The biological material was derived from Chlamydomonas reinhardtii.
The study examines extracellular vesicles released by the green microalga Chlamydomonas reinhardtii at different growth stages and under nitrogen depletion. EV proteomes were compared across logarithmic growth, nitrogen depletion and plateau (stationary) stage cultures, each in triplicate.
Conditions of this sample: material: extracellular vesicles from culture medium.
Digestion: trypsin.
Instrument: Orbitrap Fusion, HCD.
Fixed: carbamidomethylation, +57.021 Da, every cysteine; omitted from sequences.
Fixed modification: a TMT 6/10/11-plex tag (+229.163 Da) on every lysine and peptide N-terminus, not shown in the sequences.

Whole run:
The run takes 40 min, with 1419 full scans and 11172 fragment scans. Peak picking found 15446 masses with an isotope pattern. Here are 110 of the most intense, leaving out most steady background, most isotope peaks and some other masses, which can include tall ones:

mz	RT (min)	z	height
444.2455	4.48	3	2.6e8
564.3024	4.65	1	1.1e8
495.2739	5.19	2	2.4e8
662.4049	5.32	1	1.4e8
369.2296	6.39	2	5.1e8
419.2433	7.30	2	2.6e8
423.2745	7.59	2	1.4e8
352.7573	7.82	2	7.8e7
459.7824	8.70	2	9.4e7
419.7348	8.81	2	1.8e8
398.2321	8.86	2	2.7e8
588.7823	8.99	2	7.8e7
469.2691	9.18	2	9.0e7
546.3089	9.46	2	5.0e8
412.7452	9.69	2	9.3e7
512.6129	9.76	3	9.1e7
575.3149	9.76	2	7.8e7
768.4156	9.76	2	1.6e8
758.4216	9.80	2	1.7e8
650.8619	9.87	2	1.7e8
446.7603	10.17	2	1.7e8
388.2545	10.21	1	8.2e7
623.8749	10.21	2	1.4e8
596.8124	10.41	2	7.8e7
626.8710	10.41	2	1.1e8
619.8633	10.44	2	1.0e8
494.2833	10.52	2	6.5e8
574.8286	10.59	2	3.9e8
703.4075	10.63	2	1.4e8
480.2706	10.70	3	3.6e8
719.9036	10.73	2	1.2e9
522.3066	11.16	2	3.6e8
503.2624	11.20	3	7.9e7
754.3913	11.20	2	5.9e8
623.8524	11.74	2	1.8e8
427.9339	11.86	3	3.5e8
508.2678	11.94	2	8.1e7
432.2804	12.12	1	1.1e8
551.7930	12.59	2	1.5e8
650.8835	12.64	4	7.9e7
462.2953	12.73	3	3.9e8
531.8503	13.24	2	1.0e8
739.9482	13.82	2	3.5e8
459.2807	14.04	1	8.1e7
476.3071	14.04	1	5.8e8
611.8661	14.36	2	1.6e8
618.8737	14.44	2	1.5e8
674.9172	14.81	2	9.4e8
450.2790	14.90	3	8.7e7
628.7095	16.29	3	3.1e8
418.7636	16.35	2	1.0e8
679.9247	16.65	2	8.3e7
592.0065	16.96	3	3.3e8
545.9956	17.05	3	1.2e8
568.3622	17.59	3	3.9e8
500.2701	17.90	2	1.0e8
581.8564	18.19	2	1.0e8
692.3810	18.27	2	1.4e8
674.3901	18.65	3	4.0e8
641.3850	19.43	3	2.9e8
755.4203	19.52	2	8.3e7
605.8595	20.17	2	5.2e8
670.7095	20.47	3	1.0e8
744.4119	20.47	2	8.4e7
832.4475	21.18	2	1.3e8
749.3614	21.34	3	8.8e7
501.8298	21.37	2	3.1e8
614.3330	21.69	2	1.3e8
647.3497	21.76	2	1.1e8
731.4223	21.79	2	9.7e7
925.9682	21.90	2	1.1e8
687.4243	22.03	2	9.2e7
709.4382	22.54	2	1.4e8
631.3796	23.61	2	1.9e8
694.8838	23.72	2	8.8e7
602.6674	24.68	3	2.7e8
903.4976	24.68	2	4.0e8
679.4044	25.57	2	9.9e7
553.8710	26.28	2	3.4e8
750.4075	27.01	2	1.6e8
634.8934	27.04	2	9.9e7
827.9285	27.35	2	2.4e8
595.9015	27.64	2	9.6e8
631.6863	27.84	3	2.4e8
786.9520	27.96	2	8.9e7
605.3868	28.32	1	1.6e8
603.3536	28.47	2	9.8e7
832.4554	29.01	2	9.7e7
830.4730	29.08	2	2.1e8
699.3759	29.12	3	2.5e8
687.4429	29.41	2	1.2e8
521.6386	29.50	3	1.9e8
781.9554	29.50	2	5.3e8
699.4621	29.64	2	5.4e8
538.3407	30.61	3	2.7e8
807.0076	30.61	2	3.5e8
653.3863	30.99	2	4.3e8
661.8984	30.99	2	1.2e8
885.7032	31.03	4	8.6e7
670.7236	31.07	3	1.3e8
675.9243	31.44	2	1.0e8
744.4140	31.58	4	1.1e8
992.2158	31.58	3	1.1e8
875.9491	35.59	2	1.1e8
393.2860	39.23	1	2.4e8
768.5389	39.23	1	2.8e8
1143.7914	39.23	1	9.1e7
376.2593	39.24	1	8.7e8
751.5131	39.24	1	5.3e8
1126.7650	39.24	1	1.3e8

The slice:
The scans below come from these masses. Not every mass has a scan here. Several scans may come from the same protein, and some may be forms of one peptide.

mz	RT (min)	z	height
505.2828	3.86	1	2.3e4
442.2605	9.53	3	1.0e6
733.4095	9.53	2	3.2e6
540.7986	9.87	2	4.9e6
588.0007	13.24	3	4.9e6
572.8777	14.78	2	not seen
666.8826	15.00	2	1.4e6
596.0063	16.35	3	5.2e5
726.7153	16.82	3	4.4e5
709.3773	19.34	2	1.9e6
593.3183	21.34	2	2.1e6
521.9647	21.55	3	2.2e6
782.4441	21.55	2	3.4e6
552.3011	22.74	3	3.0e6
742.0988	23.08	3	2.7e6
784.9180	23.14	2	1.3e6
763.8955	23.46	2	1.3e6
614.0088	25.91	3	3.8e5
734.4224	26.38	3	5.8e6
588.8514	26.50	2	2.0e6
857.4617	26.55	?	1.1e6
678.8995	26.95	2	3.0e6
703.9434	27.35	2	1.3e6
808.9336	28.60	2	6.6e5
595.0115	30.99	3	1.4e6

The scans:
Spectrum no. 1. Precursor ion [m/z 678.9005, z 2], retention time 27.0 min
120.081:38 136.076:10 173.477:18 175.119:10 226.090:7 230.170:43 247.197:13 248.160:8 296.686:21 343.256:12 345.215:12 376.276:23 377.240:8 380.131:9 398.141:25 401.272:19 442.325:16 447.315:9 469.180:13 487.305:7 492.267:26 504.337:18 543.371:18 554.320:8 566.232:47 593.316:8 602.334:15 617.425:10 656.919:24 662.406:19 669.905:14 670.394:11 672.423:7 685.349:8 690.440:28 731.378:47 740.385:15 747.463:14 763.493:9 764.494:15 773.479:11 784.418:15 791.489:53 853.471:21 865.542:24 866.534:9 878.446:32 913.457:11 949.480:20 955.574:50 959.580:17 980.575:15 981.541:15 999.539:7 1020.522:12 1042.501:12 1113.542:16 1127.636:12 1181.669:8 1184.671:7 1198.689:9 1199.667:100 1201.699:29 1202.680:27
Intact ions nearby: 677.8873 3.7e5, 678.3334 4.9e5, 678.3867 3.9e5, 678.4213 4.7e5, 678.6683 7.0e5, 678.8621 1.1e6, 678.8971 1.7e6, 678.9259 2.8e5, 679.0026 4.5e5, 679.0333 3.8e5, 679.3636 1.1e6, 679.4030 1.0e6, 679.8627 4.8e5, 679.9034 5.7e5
ID: FDTFIQK
Confidence: confident
Could also be: nothing close
Annotated peaks: imm F (120.08) | whole tag (230.17) | y1+ (376.28) | b1+ (377.24) | y2-NH3+ (487.31) | b2+ (492.27) | y2+ (504.34) | b3+ (593.32) | y3+ (617.43) | parent-H2O++ (669.91) | parent-NH3++ (670.39) | b4+ (740.39) | y4-NH3+ (747.46) | y4+ (764.49) | b5+ (853.47) | y5+ (865.54) | y6+ (980.58) | b6+ (981.54)

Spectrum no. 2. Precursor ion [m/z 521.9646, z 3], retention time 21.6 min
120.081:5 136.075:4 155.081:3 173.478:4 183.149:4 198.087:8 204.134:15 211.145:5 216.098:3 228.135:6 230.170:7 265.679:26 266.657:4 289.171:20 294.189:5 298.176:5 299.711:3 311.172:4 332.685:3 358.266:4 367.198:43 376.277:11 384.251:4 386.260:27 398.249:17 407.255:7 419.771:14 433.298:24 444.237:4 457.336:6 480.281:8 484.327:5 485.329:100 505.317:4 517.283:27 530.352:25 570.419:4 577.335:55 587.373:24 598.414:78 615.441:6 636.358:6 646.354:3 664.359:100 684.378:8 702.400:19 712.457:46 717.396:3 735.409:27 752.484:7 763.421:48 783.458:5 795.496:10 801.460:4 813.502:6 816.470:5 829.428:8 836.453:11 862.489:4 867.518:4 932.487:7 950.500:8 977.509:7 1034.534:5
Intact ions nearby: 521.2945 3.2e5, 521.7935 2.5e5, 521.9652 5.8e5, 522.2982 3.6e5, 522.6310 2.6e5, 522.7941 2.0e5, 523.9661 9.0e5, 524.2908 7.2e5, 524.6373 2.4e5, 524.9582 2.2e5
ID: ATDFVVDGPGK
Confidence: confident
Could also be: nothing close
Annotated peaks: imm F (120.08) | whole tag (230.17) | y3++ (265.68) | y4++ (294.19) | y1-H2O+ (358.27) | y1+ (376.28) | y2+ (433.30) | b3+ (517.28) | y3+ (530.35) | y4+ (587.37) | y5+ (702.40) | b5+ (763.42) | y6-H2O+ (783.46) | b6+ (862.49) | b7+ (977.51) | b8+ (1034.53)

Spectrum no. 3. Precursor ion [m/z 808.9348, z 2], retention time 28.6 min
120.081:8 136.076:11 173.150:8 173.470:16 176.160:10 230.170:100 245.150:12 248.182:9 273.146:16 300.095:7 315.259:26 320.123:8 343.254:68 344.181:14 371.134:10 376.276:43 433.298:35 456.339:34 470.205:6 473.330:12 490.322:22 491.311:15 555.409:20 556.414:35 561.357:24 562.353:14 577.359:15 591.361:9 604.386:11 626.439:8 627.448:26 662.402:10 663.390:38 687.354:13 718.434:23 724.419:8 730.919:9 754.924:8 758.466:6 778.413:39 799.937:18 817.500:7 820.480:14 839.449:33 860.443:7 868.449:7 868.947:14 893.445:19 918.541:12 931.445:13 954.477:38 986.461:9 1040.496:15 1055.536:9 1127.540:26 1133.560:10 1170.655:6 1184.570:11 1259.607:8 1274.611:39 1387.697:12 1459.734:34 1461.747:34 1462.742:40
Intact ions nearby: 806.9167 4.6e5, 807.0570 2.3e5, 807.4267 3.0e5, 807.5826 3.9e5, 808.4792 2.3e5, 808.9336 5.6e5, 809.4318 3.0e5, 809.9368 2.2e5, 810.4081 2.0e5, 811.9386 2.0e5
ID: LFSFDDTEGK
Confidence: confident
Could also be: nothing close
Annotated peaks: imm F (120.08) | whole tag (230.17) | a1+ (315.26) | b1+ (343.25) | y1+ (376.28) | y2+ (433.30) | b2+ (490.32) | b3+ (577.36) | y4+ (663.39) | b4+ (724.42) | y5+ (778.41) | parent-H2O++ (799.94) | b5+ (839.45) | y6+ (893.45) | b6+ (954.48) | b7+ (1055.54) | y8+ (1127.54) | b8+ (1184.57) | y9+ (1274.61)

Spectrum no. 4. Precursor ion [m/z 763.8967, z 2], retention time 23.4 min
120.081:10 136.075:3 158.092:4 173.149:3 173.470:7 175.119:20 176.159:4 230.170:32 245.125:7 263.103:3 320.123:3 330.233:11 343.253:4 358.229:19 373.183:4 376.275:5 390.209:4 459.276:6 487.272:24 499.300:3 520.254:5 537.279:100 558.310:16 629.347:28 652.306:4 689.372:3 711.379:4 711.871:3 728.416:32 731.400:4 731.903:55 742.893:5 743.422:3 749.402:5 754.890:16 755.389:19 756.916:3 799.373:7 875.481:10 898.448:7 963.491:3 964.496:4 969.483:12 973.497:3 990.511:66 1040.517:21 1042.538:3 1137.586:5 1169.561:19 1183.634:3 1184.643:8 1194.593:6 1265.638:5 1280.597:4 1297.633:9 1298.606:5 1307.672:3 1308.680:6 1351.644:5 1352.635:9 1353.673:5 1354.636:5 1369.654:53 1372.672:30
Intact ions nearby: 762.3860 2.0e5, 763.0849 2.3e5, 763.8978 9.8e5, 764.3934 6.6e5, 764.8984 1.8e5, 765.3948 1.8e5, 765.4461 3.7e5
ID: QEAAVFDFGASR
Confidence: confident
Could also be: nothing close
Annotated peaks: imm F (120.08) | y1-NH3+ (158.09) | y1+ (175.12) | whole tag (230.17) | y2-NH3+ (245.13) | int. FD (263.10) | int. DFG (320.12) | a1+ (330.23) | b1+ (358.23) | y4-NH3+ (373.18) | y4+ (390.21) | a2+ (459.28) | b2+ (487.27) | y5-NH3+ (520.25) | y5+ (537.28) | b3+ (558.31) | b4+ (629.35) | y6+ (652.31) | b5+ (728.42) | parent-H2O++ (754.89) | parent-H2O++ isotope (755.39) | y7+ (799.37) | b6+ (875.48) | y8+ (898.45) | y9+ (969.48) | b7+ (990.51) | y10+ (1040.52) | b8+ (1137.59) | y11+ (1169.56) | b9+ (1194.59) | b10+ (1265.64)

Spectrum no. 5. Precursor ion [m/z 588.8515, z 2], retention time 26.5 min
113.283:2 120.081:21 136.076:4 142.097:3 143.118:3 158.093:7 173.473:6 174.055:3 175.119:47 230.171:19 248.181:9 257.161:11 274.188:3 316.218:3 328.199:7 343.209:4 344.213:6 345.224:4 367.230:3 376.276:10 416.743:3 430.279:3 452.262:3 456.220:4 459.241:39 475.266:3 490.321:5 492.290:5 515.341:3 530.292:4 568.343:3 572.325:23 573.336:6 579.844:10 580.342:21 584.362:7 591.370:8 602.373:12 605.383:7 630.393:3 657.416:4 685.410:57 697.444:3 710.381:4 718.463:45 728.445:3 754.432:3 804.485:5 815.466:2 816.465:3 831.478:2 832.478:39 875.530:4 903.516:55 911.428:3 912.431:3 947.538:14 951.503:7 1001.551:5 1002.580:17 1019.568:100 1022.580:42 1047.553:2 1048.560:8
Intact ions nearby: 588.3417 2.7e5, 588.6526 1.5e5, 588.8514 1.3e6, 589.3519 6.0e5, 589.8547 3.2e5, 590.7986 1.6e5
ID: NDLLFAVR
Confidence: confident
Could also be: nothing close
Annotated peaks: imm F (120.08) | y1-NH3+ (158.09) | y1+ (175.12) | whole tag (230.17) | y2-NH3+ (257.16) | y2+ (274.19) | a1+ (316.22) | y3-NH3+ (328.20) | b1+ (344.21) | y3+ (345.22) | b2+ (459.24) | y4-NH3+ (475.27) | y4+ (492.29) | b3+ (572.33) | parent-H2O++ (579.84) | parent-NH3++ (580.34) | y5+ (605.38) | a4+ (657.42) | b4+ (685.41) | y6+ (718.46) | a5+ (804.49) | y7-NH3+ (816.47) | b5+ (832.48) | b6+ (903.52) | b7+ (1002.58)

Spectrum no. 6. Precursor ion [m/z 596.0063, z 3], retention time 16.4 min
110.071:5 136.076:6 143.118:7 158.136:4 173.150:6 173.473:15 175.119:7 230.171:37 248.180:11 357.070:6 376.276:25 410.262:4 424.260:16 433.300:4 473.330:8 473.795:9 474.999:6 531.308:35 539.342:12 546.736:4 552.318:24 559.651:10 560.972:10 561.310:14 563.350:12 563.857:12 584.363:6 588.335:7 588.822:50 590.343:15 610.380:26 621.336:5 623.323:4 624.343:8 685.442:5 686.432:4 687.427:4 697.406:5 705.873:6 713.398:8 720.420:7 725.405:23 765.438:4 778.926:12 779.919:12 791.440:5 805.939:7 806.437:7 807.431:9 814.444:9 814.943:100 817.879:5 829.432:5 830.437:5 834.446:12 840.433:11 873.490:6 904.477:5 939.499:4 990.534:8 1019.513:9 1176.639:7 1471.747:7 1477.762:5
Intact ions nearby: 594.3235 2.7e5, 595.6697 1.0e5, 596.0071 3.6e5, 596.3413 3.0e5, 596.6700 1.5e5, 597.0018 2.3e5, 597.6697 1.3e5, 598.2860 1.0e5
ID: MKEVDDAYK
Confidence: confident
Could also be: nothing close
Annotated peaks: imm Y (136.08) | whole tag (230.17) | y1+ (376.28) | b3++ (424.26) | b4++ (473.80) | b5++ (531.31) | y2+ (539.34) | b6++ (588.82) | y3+ (610.38) | b7++ (624.34) | b8++ (705.87) | y8++ (713.40) | y4+ (725.41) | y5+ (840.43) | y6+ (939.50) | b6+ (1176.64)

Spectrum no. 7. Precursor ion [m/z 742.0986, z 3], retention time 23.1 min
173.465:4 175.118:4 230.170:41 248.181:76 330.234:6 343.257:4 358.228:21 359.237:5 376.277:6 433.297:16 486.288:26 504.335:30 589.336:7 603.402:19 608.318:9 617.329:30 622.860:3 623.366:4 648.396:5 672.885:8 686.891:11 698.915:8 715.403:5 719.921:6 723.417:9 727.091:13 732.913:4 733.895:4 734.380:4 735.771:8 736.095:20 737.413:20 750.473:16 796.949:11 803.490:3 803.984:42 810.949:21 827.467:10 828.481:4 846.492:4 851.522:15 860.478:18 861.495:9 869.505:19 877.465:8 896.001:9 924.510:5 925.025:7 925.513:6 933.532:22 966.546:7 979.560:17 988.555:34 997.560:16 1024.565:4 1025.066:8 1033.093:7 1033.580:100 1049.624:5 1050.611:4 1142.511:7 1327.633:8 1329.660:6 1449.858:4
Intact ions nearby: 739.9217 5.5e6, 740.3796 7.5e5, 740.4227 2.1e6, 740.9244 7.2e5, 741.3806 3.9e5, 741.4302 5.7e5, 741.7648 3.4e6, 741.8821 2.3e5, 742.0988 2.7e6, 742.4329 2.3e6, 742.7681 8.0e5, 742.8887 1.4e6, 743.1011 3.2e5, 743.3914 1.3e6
ID: no peptide assigned

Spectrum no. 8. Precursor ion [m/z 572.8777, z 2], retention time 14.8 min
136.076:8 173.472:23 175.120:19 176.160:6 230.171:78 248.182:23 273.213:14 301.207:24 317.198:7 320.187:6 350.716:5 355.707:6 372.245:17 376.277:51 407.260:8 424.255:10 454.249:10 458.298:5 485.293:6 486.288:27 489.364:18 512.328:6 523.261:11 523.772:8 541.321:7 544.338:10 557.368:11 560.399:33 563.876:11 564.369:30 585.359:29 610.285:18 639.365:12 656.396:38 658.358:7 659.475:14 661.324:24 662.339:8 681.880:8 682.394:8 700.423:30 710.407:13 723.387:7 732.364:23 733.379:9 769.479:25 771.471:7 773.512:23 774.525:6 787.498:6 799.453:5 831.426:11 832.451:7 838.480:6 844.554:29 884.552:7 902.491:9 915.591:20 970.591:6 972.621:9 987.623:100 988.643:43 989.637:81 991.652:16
ID: AANVAIK
Confidence: confident
Could also be: nothing close
Annotated peaks: whole tag (230.17) | a1+ (273.21) | b1+ (301.21) | b2+ (372.25) | y1+ (376.28) | a3+ (458.30) | b3+ (486.29) | y2+ (489.36) | y3+ (560.40) | parent-H2O++ (563.88) | parent-NH3++ (564.37) | b4+ (585.36) | b5-NH3+ (639.37) | b5+ (656.40) | y4+ (659.48) | b6+ (769.48) | y5+ (773.51) | y6+ (844.55)

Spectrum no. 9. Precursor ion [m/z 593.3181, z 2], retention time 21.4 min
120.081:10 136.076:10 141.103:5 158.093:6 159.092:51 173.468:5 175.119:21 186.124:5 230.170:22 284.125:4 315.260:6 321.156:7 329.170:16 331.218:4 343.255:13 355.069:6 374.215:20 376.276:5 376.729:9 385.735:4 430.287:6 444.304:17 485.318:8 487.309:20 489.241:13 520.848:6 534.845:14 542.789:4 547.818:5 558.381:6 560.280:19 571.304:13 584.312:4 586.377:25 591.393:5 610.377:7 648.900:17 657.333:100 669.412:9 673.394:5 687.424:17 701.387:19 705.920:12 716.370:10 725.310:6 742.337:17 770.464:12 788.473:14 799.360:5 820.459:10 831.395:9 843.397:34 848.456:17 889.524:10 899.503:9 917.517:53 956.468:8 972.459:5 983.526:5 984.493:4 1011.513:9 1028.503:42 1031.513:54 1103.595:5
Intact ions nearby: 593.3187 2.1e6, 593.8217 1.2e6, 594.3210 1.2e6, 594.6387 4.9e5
ID: LTPCFYR
Confidence: probable
Could also be: nothing close
Annotated peaks: imm F (120.08) | imm Y (136.08) | y1-NH3+ (158.09) | y1+ (175.12) | whole tag (230.17) | a1+ (315.26) | y2-NH3+ (321.16) | b1+ (343.26) | b2+ (444.30) | parent-H2O++ (584.31) | a4+ (673.39) | b4+ (701.39) | y5-NH3+ (725.31) | y5+ (742.34) | a5+ (820.46) | b5+ (848.46) | a6+ (983.53) | b6+ (1011.51)

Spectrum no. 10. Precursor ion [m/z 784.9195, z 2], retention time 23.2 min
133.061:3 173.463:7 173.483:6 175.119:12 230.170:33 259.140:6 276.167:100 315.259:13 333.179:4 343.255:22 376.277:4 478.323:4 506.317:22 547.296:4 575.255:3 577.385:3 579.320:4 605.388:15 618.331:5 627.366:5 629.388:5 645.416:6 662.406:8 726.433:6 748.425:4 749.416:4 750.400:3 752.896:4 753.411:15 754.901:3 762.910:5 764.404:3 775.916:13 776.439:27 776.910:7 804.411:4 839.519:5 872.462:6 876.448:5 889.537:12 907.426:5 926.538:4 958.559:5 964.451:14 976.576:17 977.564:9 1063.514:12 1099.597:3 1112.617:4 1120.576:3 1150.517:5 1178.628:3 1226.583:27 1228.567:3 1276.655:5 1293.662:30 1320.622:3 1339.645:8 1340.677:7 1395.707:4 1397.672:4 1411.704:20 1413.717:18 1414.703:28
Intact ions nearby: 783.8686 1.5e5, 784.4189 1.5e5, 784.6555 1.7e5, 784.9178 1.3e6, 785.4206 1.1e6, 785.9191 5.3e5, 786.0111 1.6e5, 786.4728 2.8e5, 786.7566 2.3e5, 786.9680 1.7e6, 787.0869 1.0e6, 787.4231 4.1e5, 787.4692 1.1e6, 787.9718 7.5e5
ID: LYVGNLSW(ox)DTR
Confidence: probable
Could also be: nothing close
Annotated peaks: y1+ (175.12) | whole tag (230.17) | y2-NH3+ (259.14) | y2+ (276.17) | a1+ (315.26) | b1+ (343.26) | a2+ (478.32) | b2+ (506.32) | y4-H2O+ (575.26) | a3+ (577.39) | b3+ (605.39) | b4+ (662.41) | parent-H2O++ (775.92) | b6+ (889.54) | y7+ (907.43) | b7-H2O+ (958.56) | y8+ (964.45) | b7+ (976.58) | y9+ (1063.51) | b8+ (1178.63) | y10+ (1226.58) | b9-NH3+ (1276.66) | b9+ (1293.66)

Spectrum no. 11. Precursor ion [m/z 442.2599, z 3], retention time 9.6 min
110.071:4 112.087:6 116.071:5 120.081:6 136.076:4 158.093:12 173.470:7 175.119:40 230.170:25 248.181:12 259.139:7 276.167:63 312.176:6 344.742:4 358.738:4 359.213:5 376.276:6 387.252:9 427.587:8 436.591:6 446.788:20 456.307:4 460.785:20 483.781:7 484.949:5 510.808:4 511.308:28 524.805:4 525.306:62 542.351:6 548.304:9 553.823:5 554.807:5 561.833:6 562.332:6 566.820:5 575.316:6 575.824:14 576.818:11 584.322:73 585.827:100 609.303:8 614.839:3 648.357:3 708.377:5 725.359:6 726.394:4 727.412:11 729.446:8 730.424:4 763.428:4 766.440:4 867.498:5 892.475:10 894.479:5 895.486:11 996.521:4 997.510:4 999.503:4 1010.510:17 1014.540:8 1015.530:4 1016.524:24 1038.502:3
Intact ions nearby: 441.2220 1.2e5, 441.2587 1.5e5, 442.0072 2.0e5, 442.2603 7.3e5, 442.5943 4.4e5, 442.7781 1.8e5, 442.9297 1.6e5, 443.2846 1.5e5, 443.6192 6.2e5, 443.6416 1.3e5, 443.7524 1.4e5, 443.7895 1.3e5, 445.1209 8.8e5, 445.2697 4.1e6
ID: EKGFETR
Confidence: confident
Could also be: nothing close
Annotated peaks: imm R-NH3 (112.09) | imm F (120.08) | y1-NH3+ (158.09) | y1+ (175.12) | whole tag (230.17) | y2-NH3+ (259.14) | y2+ (276.17) | b2++ (358.74) | b1+ (359.21) | b3++ (387.25) | b4++ (460.79) | y6++ (483.78) | b5++ (525.31) | b6-H2O++ (566.82) | b6++ (575.82) | y5+ (609.30)

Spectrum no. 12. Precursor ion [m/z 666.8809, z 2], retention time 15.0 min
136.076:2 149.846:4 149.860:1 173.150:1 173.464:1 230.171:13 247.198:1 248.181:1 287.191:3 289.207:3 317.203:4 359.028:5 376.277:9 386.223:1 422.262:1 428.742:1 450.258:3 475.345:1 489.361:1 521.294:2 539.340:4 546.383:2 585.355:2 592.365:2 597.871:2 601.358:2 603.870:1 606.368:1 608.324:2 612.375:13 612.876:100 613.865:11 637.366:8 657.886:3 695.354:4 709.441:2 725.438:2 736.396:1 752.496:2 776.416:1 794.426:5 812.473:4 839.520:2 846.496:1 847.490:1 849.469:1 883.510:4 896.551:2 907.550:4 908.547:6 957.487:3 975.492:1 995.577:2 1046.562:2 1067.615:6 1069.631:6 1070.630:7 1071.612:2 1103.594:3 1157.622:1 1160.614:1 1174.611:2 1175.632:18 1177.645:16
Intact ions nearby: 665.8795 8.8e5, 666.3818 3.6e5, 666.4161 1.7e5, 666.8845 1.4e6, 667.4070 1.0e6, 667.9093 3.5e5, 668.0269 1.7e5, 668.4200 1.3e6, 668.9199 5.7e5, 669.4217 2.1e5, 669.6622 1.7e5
ID: GYASSVYK
Confidence: confident
Could also be: nothing close
Annotated peaks: imm Y (136.08) | whole tag (230.17) | b1+ (287.19) | y1+ (376.28) | a2+ (422.26) | b2+ (450.26) | b3+ (521.29) | y2+ (539.34) | b4+ (608.32) | parent-H2O++ (657.89) | b5+ (695.35) | y4+ (725.44) | b6-H2O+ (776.42) | b6+ (794.43) | y5+ (812.47) | y6+ (883.51) | b7+ (957.49) | y7+ (1046.56)

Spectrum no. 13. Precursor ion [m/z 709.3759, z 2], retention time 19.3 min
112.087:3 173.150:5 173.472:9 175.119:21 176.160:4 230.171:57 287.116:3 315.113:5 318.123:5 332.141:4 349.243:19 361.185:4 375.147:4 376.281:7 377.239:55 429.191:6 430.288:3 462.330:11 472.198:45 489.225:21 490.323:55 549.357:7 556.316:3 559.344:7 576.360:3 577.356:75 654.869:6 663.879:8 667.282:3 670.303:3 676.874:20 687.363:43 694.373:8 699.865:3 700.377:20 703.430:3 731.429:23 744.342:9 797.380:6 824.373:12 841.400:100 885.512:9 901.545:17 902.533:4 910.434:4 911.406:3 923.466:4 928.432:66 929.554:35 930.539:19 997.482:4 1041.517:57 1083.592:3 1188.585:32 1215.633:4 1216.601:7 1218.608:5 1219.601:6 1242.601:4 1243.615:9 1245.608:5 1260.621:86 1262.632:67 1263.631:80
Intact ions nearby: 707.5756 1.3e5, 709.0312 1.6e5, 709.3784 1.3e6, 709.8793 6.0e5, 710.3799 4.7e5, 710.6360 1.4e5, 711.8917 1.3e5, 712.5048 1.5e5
ID: FLSPGPTPGCR
Confidence: confident
Could also be: nothing close
Annotated peaks: imm R-NH3 (112.09) | y1+ (175.12) | whole tag (230.17) | int. PGC (315.11) | y2-NH3+ (318.12) | a1+ (349.24) | y3-NH3+ (375.15) | b1+ (377.24) | a2+ (462.33) | y4-NH3+ (472.20) | y4+ (489.23) | b2+ (490.32) | a3+ (549.36) | b3-H2O+ (559.34) | b3+ (577.36) | y6-NH3+ (670.30) | parent-H2O++ (700.38) | a5+ (703.43) | b5+ (731.43) | y7+ (744.34) | y8-NH3+ (824.37) | y8+ (841.40) | y9-NH3+ (911.41) | y9+ (928.43) | y10+ (1041.52)

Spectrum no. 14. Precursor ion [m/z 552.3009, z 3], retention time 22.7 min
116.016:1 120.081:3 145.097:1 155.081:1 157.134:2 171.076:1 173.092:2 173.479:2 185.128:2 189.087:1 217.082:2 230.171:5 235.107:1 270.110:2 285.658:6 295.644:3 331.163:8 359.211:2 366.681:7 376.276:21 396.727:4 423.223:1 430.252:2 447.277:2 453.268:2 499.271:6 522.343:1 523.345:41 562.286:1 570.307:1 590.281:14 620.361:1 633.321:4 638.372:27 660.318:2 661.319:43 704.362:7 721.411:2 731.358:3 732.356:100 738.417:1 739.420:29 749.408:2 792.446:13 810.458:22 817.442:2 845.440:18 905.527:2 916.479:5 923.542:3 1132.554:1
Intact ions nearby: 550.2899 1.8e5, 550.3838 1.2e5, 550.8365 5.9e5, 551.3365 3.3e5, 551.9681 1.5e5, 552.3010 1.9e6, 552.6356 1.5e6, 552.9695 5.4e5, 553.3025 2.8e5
ID: EACAAIATDFK
Confidence: confident
Could also be: nothing close
Annotated peaks: imm F (120.08) | int. AT-CO (145.10) | int. AT-H2O (155.08) | int. AI-CO (157.13) | int. AT (173.09) | int. AI (185.13) | int. TD-CO (189.09) | int. TD (217.08) | whole tag (230.17) | b1+ (359.21) | y1+ (376.28) | y5-H2O++ (396.73) | b2+ (430.25) | y6-H2O++ (453.27) | y2+ (523.35) | a3+ (562.29) | b3+ (590.28) | y3-H2O+ (620.36) | a4+ (633.32) | y3+ (638.37) | b4+ (661.32) | a5+ (704.36) | y4-H2O+ (721.41) | b5+ (732.36) | y4+ (739.42) | y5-H2O+ (792.45) | y5+ (810.46) | a6+ (817.44) | b6+ (845.44) | y6-H2O+ (905.53) | b7+ (916.48) | y6+ (923.54) | b9+ (1132.55)

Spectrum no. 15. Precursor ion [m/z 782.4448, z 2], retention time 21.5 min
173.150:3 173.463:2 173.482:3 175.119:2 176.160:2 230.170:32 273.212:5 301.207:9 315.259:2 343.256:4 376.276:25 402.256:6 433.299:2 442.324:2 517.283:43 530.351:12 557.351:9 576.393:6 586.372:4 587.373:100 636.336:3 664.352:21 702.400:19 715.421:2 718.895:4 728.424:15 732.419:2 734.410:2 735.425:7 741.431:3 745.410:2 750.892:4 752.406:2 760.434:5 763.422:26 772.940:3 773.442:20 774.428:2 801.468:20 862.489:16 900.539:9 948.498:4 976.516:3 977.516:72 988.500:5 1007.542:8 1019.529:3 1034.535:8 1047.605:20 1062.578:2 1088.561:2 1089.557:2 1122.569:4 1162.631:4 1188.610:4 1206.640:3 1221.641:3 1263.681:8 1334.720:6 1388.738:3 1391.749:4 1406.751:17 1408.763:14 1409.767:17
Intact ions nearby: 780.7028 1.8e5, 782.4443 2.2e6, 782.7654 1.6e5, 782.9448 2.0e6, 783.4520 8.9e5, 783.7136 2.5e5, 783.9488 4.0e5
The same neutral mass as scan 2, at another charge and at about the same time. The peaks in common include scan 2's b6+, b7+, b8+, y1+, y2+, y3+, y4+ and y5+.
ID: ATDFVVDGPGK
Confidence: confident
Could also be: nothing close
Annotated peaks: whole tag (230.17) | a1+ (273.21) | b1+ (301.21) | y1+ (376.28) | b2+ (402.26) | y2+ (433.30) | b3+ (517.28) | y3+ (530.35) | y4+ (587.37) | b4+ (664.35) | y5+ (702.40) | a5+ (735.43) | b5-H2O+ (745.41) | b5+ (763.42) | parent-H2O++ (773.44) | y6+ (801.47) | b6+ (862.49) | y7+ (900.54) | b7+ (977.52) | b8+ (1034.54) | y8+ (1047.61) | y9+ (1162.63) | b10+ (1188.61) | y10+ (1263.68)

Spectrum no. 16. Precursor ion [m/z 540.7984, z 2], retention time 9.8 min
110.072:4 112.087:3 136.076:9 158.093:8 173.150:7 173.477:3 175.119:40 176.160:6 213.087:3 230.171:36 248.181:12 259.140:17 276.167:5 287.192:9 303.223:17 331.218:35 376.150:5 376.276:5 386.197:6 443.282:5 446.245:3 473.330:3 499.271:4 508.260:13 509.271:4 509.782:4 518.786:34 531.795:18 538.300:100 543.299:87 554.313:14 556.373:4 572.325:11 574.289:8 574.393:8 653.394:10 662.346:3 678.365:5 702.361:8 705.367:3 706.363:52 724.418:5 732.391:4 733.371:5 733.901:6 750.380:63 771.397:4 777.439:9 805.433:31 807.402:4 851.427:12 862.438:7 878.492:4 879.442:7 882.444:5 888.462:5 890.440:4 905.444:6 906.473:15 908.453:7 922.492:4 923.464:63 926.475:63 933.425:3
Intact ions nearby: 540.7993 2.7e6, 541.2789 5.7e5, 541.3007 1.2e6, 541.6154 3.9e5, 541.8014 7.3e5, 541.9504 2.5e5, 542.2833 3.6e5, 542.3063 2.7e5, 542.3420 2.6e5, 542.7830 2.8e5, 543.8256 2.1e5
ID: TPDYVTR
Confidence: probable
Could also be: nothing close
Annotated peaks: imm R-NH3 (112.09) | imm Y (136.08) | y1-NH3+ (158.09) | y1+ (175.12) | int. PD (213.09) | whole tag (230.17) | y2-NH3+ (259.14) | y2+ (276.17) | a1+ (303.22) | b1+ (331.22) | int. PDY (376.15) | parent-H2O++ (531.80) | y4+ (538.30) | b3+ (543.30) | a4+ (678.37) | b4+ (706.36) | y6+ (750.38) | a5+ (777.44) | b5+ (805.43) | b6-H2O+ (888.46) | b6+ (906.47)

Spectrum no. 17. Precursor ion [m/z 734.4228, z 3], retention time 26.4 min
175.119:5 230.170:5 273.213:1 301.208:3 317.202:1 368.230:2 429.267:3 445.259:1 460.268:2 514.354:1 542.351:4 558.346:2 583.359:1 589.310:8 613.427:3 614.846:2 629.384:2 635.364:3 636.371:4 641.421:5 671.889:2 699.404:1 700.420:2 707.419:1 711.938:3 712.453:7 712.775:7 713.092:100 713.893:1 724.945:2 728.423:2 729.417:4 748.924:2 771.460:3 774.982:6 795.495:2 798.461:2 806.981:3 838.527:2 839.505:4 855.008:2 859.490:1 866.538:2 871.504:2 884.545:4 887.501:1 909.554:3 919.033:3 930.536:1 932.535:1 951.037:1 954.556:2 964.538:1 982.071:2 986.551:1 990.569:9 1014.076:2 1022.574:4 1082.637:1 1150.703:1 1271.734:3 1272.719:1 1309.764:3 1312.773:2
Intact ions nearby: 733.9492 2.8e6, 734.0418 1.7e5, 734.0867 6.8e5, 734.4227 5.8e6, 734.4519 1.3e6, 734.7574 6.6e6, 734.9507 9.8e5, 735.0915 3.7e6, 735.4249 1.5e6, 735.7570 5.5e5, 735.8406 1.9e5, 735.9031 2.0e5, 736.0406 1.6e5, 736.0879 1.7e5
ID: AQLVAM(ox)APIKDEWVR
Confidence: confident
Could also be: nothing close
Annotated peaks: y1+ (175.12) | whole tag (230.17) | a1+ (273.21) | b1+ (301.21) | b2+ (429.27) | y3+ (460.27) | a3+ (514.35) | b3+ (542.35) | y4+ (589.31) | a4+ (613.43) | y8++ (636.37) | b4+ (641.42) | y9++ (671.89) | b5+ (712.45) | parent-CH4SO+++ (713.09) | parent-H2O+++ (728.42) | b6-CH4SO+ (795.50) | b11-NH3++ (798.46) | b11++ (806.98) | b6+ (859.49) | b12++ (871.50) | y14-CH4SO++ (919.03) | b7+ (930.54) | y14++ (951.04) | b13++ (964.54) | b14++ (1014.08) | y8+ (1271.73)

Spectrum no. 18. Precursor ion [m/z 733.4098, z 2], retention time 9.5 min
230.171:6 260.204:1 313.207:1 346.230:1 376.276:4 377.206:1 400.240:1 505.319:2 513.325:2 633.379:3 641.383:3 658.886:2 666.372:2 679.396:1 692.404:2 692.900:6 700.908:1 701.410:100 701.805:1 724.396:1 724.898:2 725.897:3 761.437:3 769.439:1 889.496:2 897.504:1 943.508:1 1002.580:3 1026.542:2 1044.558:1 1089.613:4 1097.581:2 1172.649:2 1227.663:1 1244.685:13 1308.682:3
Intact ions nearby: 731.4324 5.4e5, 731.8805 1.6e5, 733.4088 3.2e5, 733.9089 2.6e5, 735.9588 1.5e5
ID: M(ox)SLQQQEK
Confidence: probable
Could also be: nothing close
Annotated peaks: whole tag (230.17) | y1+ (376.28) | b1+ (377.21) | b2-CH4SO+ (400.24) | y2+ (505.32) | b3-CH4SO+ (513.33) | y3+ (633.38) | b4-CH4SO+ (641.38) | parent-CH4SO++ (701.41) | parent-NH3++ (724.90) | y4+ (761.44) | b5-CH4SO+ (769.44) | y5+ (889.50) | b6-CH4SO+ (897.50) | y6+ (1002.58) | b7-CH4SO+ (1026.54) | y7+ (1089.61)

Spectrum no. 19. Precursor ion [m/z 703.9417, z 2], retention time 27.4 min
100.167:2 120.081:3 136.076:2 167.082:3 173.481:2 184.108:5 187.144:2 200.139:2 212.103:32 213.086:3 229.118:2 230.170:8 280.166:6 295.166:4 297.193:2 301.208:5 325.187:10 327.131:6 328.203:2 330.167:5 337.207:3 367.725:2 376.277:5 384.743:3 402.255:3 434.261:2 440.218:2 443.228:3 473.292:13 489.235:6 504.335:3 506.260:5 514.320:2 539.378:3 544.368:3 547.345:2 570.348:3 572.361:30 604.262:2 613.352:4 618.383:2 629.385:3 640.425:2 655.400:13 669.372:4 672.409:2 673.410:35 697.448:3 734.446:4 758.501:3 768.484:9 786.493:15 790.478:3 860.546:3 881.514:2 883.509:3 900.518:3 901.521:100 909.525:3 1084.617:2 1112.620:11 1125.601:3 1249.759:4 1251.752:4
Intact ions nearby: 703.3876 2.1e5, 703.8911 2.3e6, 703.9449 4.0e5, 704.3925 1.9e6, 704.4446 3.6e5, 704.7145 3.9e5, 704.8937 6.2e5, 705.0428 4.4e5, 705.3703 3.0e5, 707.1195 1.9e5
ID: GFIATALQK
Confidence: probable
Could also be: nothing close
Annotated peaks: imm F (120.08) | whole tag (230.17) | y1+ (376.28) | b2+ (434.26) | y2+ (504.34) | b3+ (547.35) | b4+ (618.38) | y6+ (860.55)

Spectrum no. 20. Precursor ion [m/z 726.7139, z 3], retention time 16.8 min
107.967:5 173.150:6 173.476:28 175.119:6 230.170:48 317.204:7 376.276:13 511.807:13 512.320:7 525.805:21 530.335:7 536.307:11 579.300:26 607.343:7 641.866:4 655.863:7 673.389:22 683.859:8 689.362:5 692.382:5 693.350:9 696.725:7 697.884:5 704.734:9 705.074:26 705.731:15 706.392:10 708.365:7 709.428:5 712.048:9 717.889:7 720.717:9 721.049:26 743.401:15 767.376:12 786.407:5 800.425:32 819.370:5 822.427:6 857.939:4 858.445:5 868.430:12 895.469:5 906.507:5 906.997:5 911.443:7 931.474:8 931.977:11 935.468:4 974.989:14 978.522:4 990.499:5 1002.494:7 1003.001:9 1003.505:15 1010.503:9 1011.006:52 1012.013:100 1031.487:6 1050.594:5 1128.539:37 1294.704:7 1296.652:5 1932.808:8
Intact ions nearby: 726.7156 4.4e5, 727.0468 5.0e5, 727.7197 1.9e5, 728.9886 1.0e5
ID: SFN(deam)NKPYTCACK
Confidence: confident
Could also be: nothing close
Annotated peaks: whole tag (230.17) | b1+ (317.20) | y1+ (376.28) | b5++ (525.81) | y2+ (536.31) | b3+ (579.30) | y3+ (607.34) | b7++ (655.86) | b4+ (693.35) | b8-NH3++ (697.88) | b8++ (706.39) | parent-H2O+++ (720.72) | parent-NH3+++ (721.05) | y8++ (743.40) | y4+ (767.38) | b9++ (786.41) | y9++ (800.43) | y10++ (857.94) | y10++ isotope (858.45) | y5+ (868.43) | y11++ (931.47) | y11++ isotope (931.98) | y6+ (1031.49) | b5+ (1050.59) | y7+ (1128.54)

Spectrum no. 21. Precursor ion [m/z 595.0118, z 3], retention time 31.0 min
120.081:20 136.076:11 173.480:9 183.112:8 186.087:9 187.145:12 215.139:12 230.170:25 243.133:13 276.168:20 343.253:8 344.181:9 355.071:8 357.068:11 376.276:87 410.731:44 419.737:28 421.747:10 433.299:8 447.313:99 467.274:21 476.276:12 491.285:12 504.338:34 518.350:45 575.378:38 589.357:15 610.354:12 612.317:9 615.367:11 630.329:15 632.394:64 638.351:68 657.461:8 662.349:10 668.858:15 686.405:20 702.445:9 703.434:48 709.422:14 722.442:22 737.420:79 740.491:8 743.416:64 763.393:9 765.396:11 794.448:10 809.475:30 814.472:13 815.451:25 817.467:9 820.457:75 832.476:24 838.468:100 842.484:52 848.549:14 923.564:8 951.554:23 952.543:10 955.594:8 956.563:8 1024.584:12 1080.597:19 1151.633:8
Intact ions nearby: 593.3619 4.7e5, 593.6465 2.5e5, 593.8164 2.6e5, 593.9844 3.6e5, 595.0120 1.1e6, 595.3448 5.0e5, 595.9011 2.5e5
ID: GFGFVTLEANAAK
Confidence: confident
Could also be: nothing close
Annotated peaks: imm F (120.08) | int. AN (186.09) | int. TL-CO (187.15) | int. TL (215.14) | whole tag (230.17) | int. LE (243.13) | int. TLE (344.18) | y1+ (376.28) | y2+ (447.31) | b3+ (491.29) | y3+ (518.35) | a4+ (610.35) | y4-NH3+ (615.37) | y4+ (632.39) | b4+ (638.35) | y5-NH3+ (686.41) | y5+ (703.43) | a5+ (709.42) | b5+ (737.42) | y6-H2O+ (814.47) | y6-NH3+ (815.45) | b6-H2O+ (820.46) | y6+ (832.48) | b6+ (838.47) | b7+ (951.55) | b8+ (1080.60) | b9+ (1151.63)

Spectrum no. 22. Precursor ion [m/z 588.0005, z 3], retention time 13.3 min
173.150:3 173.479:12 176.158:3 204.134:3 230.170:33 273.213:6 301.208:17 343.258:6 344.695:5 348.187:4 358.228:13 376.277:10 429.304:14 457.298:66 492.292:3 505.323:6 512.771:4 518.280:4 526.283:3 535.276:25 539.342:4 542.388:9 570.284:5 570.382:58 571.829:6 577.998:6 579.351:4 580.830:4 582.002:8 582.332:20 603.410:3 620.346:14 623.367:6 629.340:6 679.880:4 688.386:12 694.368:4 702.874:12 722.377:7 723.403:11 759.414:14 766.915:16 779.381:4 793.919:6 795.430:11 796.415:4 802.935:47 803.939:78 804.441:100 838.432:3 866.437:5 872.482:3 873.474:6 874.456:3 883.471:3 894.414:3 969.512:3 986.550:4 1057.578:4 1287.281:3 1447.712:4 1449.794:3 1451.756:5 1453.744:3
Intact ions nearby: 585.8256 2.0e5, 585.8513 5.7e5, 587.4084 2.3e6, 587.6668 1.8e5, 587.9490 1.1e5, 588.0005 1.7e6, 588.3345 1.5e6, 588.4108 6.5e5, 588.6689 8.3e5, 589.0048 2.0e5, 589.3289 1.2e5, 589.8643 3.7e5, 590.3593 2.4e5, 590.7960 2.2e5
ID: SSNAVANLRDEK
Confidence: confident
Could also be: nothing close
Annotated peaks: whole tag (230.17) | y1+ (376.28) | y2+ (505.32) | b3+ (518.28) | b9++ (571.83) | parent-H2O+++ (582.00) | parent-NH3+++ (582.33) | y3+ (620.35) | b10++ (629.34) | y10++ (679.88) | b5+ (688.39) | y11++ (723.40) | b6+ (759.41) | b7+ (873.47) | b8-NH3+ (969.51) | b8+ (986.55) | y7-NH3+ (1057.58)

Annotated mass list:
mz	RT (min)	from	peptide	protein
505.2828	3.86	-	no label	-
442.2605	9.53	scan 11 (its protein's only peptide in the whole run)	EKGFETR	Channelopsin 1 (A0A2K3CXC9) (rests on one peptide)
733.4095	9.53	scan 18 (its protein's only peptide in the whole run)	M(ox)SLQQQEK	Subunit of the ESCRT-III complex (A0A2K3DTX2) (rests on one peptide)
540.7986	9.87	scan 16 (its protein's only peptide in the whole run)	TPDYVTR	Peptidase M43 pregnancy-associated plasma-A domain-containing protein (A0A2K3E848) (rests on one peptide)
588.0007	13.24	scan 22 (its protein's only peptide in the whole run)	SSNAVANLRDEK	Uncharacterized protein (A0A2K3E167) (rests on one peptide)
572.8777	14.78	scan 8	AANVAIK	threonine--tRNA ligase (A0A2K3DNH7)
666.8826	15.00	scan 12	GYASSVYK	Protein kinase domain-containing protein (A0A2K3CNV4)
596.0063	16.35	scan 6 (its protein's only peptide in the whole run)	MKEVDDAYK	Succinate dehydrogenase [ubiquinone] iron-sulfur subunit, mitochondrial (A8HX04) (rests on one peptide)
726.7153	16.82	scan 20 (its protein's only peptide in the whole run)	SFN(deam)NKPYTCACK	Uncharacterized protein (A8J064) (rests on one peptide)
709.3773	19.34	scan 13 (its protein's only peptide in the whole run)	FLSPGPTPGCR	Uncharacterized protein (A0A2K3DZN6) (rests on one peptide)
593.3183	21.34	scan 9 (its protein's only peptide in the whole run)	LTPCFYR	psaD (rests on one peptide)
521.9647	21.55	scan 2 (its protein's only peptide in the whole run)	ATDFVVDGPGK	Isocitrate dehydrogenase [NADP] (A0A2K3DTT8) (rests on one peptide)
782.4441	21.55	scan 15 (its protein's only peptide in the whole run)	ATDFVVDGPGK	Isocitrate dehydrogenase [NADP] (A0A2K3DTT8) (rests on one peptide)
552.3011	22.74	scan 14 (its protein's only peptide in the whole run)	EACAAIATDFK	Ysc84 actin-binding domain-containing protein (A0A2K3D6V9) (rests on one peptide)
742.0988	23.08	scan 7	no label	-
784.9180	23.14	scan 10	LYVGNLSW(ox)DTR	RRM domain-containing protein (A0A2K3DDE6)
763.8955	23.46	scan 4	QEAAVFDFGASR	SM/Sec1-family protein (A0A2K3DK28)
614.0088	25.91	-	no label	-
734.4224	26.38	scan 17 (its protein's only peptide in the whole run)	AQLVAM(ox)APIKDEWVR	GPR1/FUN34/yaaH family protein (A8IQG4) (rests on one peptide)
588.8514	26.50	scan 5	NDLLFAVR	SM/Sec1-family protein (A0A2K3DK28)
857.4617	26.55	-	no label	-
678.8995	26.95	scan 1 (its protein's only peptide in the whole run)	FDTFIQK	R-SNARE protein, Sec22-family (A8IYP2) (rests on one peptide)
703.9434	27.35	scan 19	GFIATALQK	Protein kinase domain-containing protein (A0A2K3CNV4)
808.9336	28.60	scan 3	LFSFDDTEGK	threonine--tRNA ligase (A0A2K3DNH7)
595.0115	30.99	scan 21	GFGFVTLEANAAK	RRM domain-containing protein (A0A2K3DDE6)

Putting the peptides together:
- Scans 3 and 8: 2 peptides of threonine--tRNA ligase (CHLRE_06g273300v5, A0A2K3DNH7). These scans cover residues 41-47 and 104-113 of its 700 residues.
- Scans 4 and 5: 2 peptides of SM/Sec1-family protein (CHLRE_07g333950v5, A0A2K3DK28). These scans cover residues 147-154 and 211-222 of its 626 residues.
- Scans 10 and 21: 2 peptides of RRM domain-containing protein (CHLRE_09g392350v5, A0A2K3DDE6). These scans cover residues 5-15 and 45-57 of its 170 residues.
- Scans 12 and 19: 2 peptides of Protein kinase domain-containing protein (CHLRE_17g700133v5, A0A2K3CNV4). These scans cover residues 256-263 and 487-495 of its 733 residues.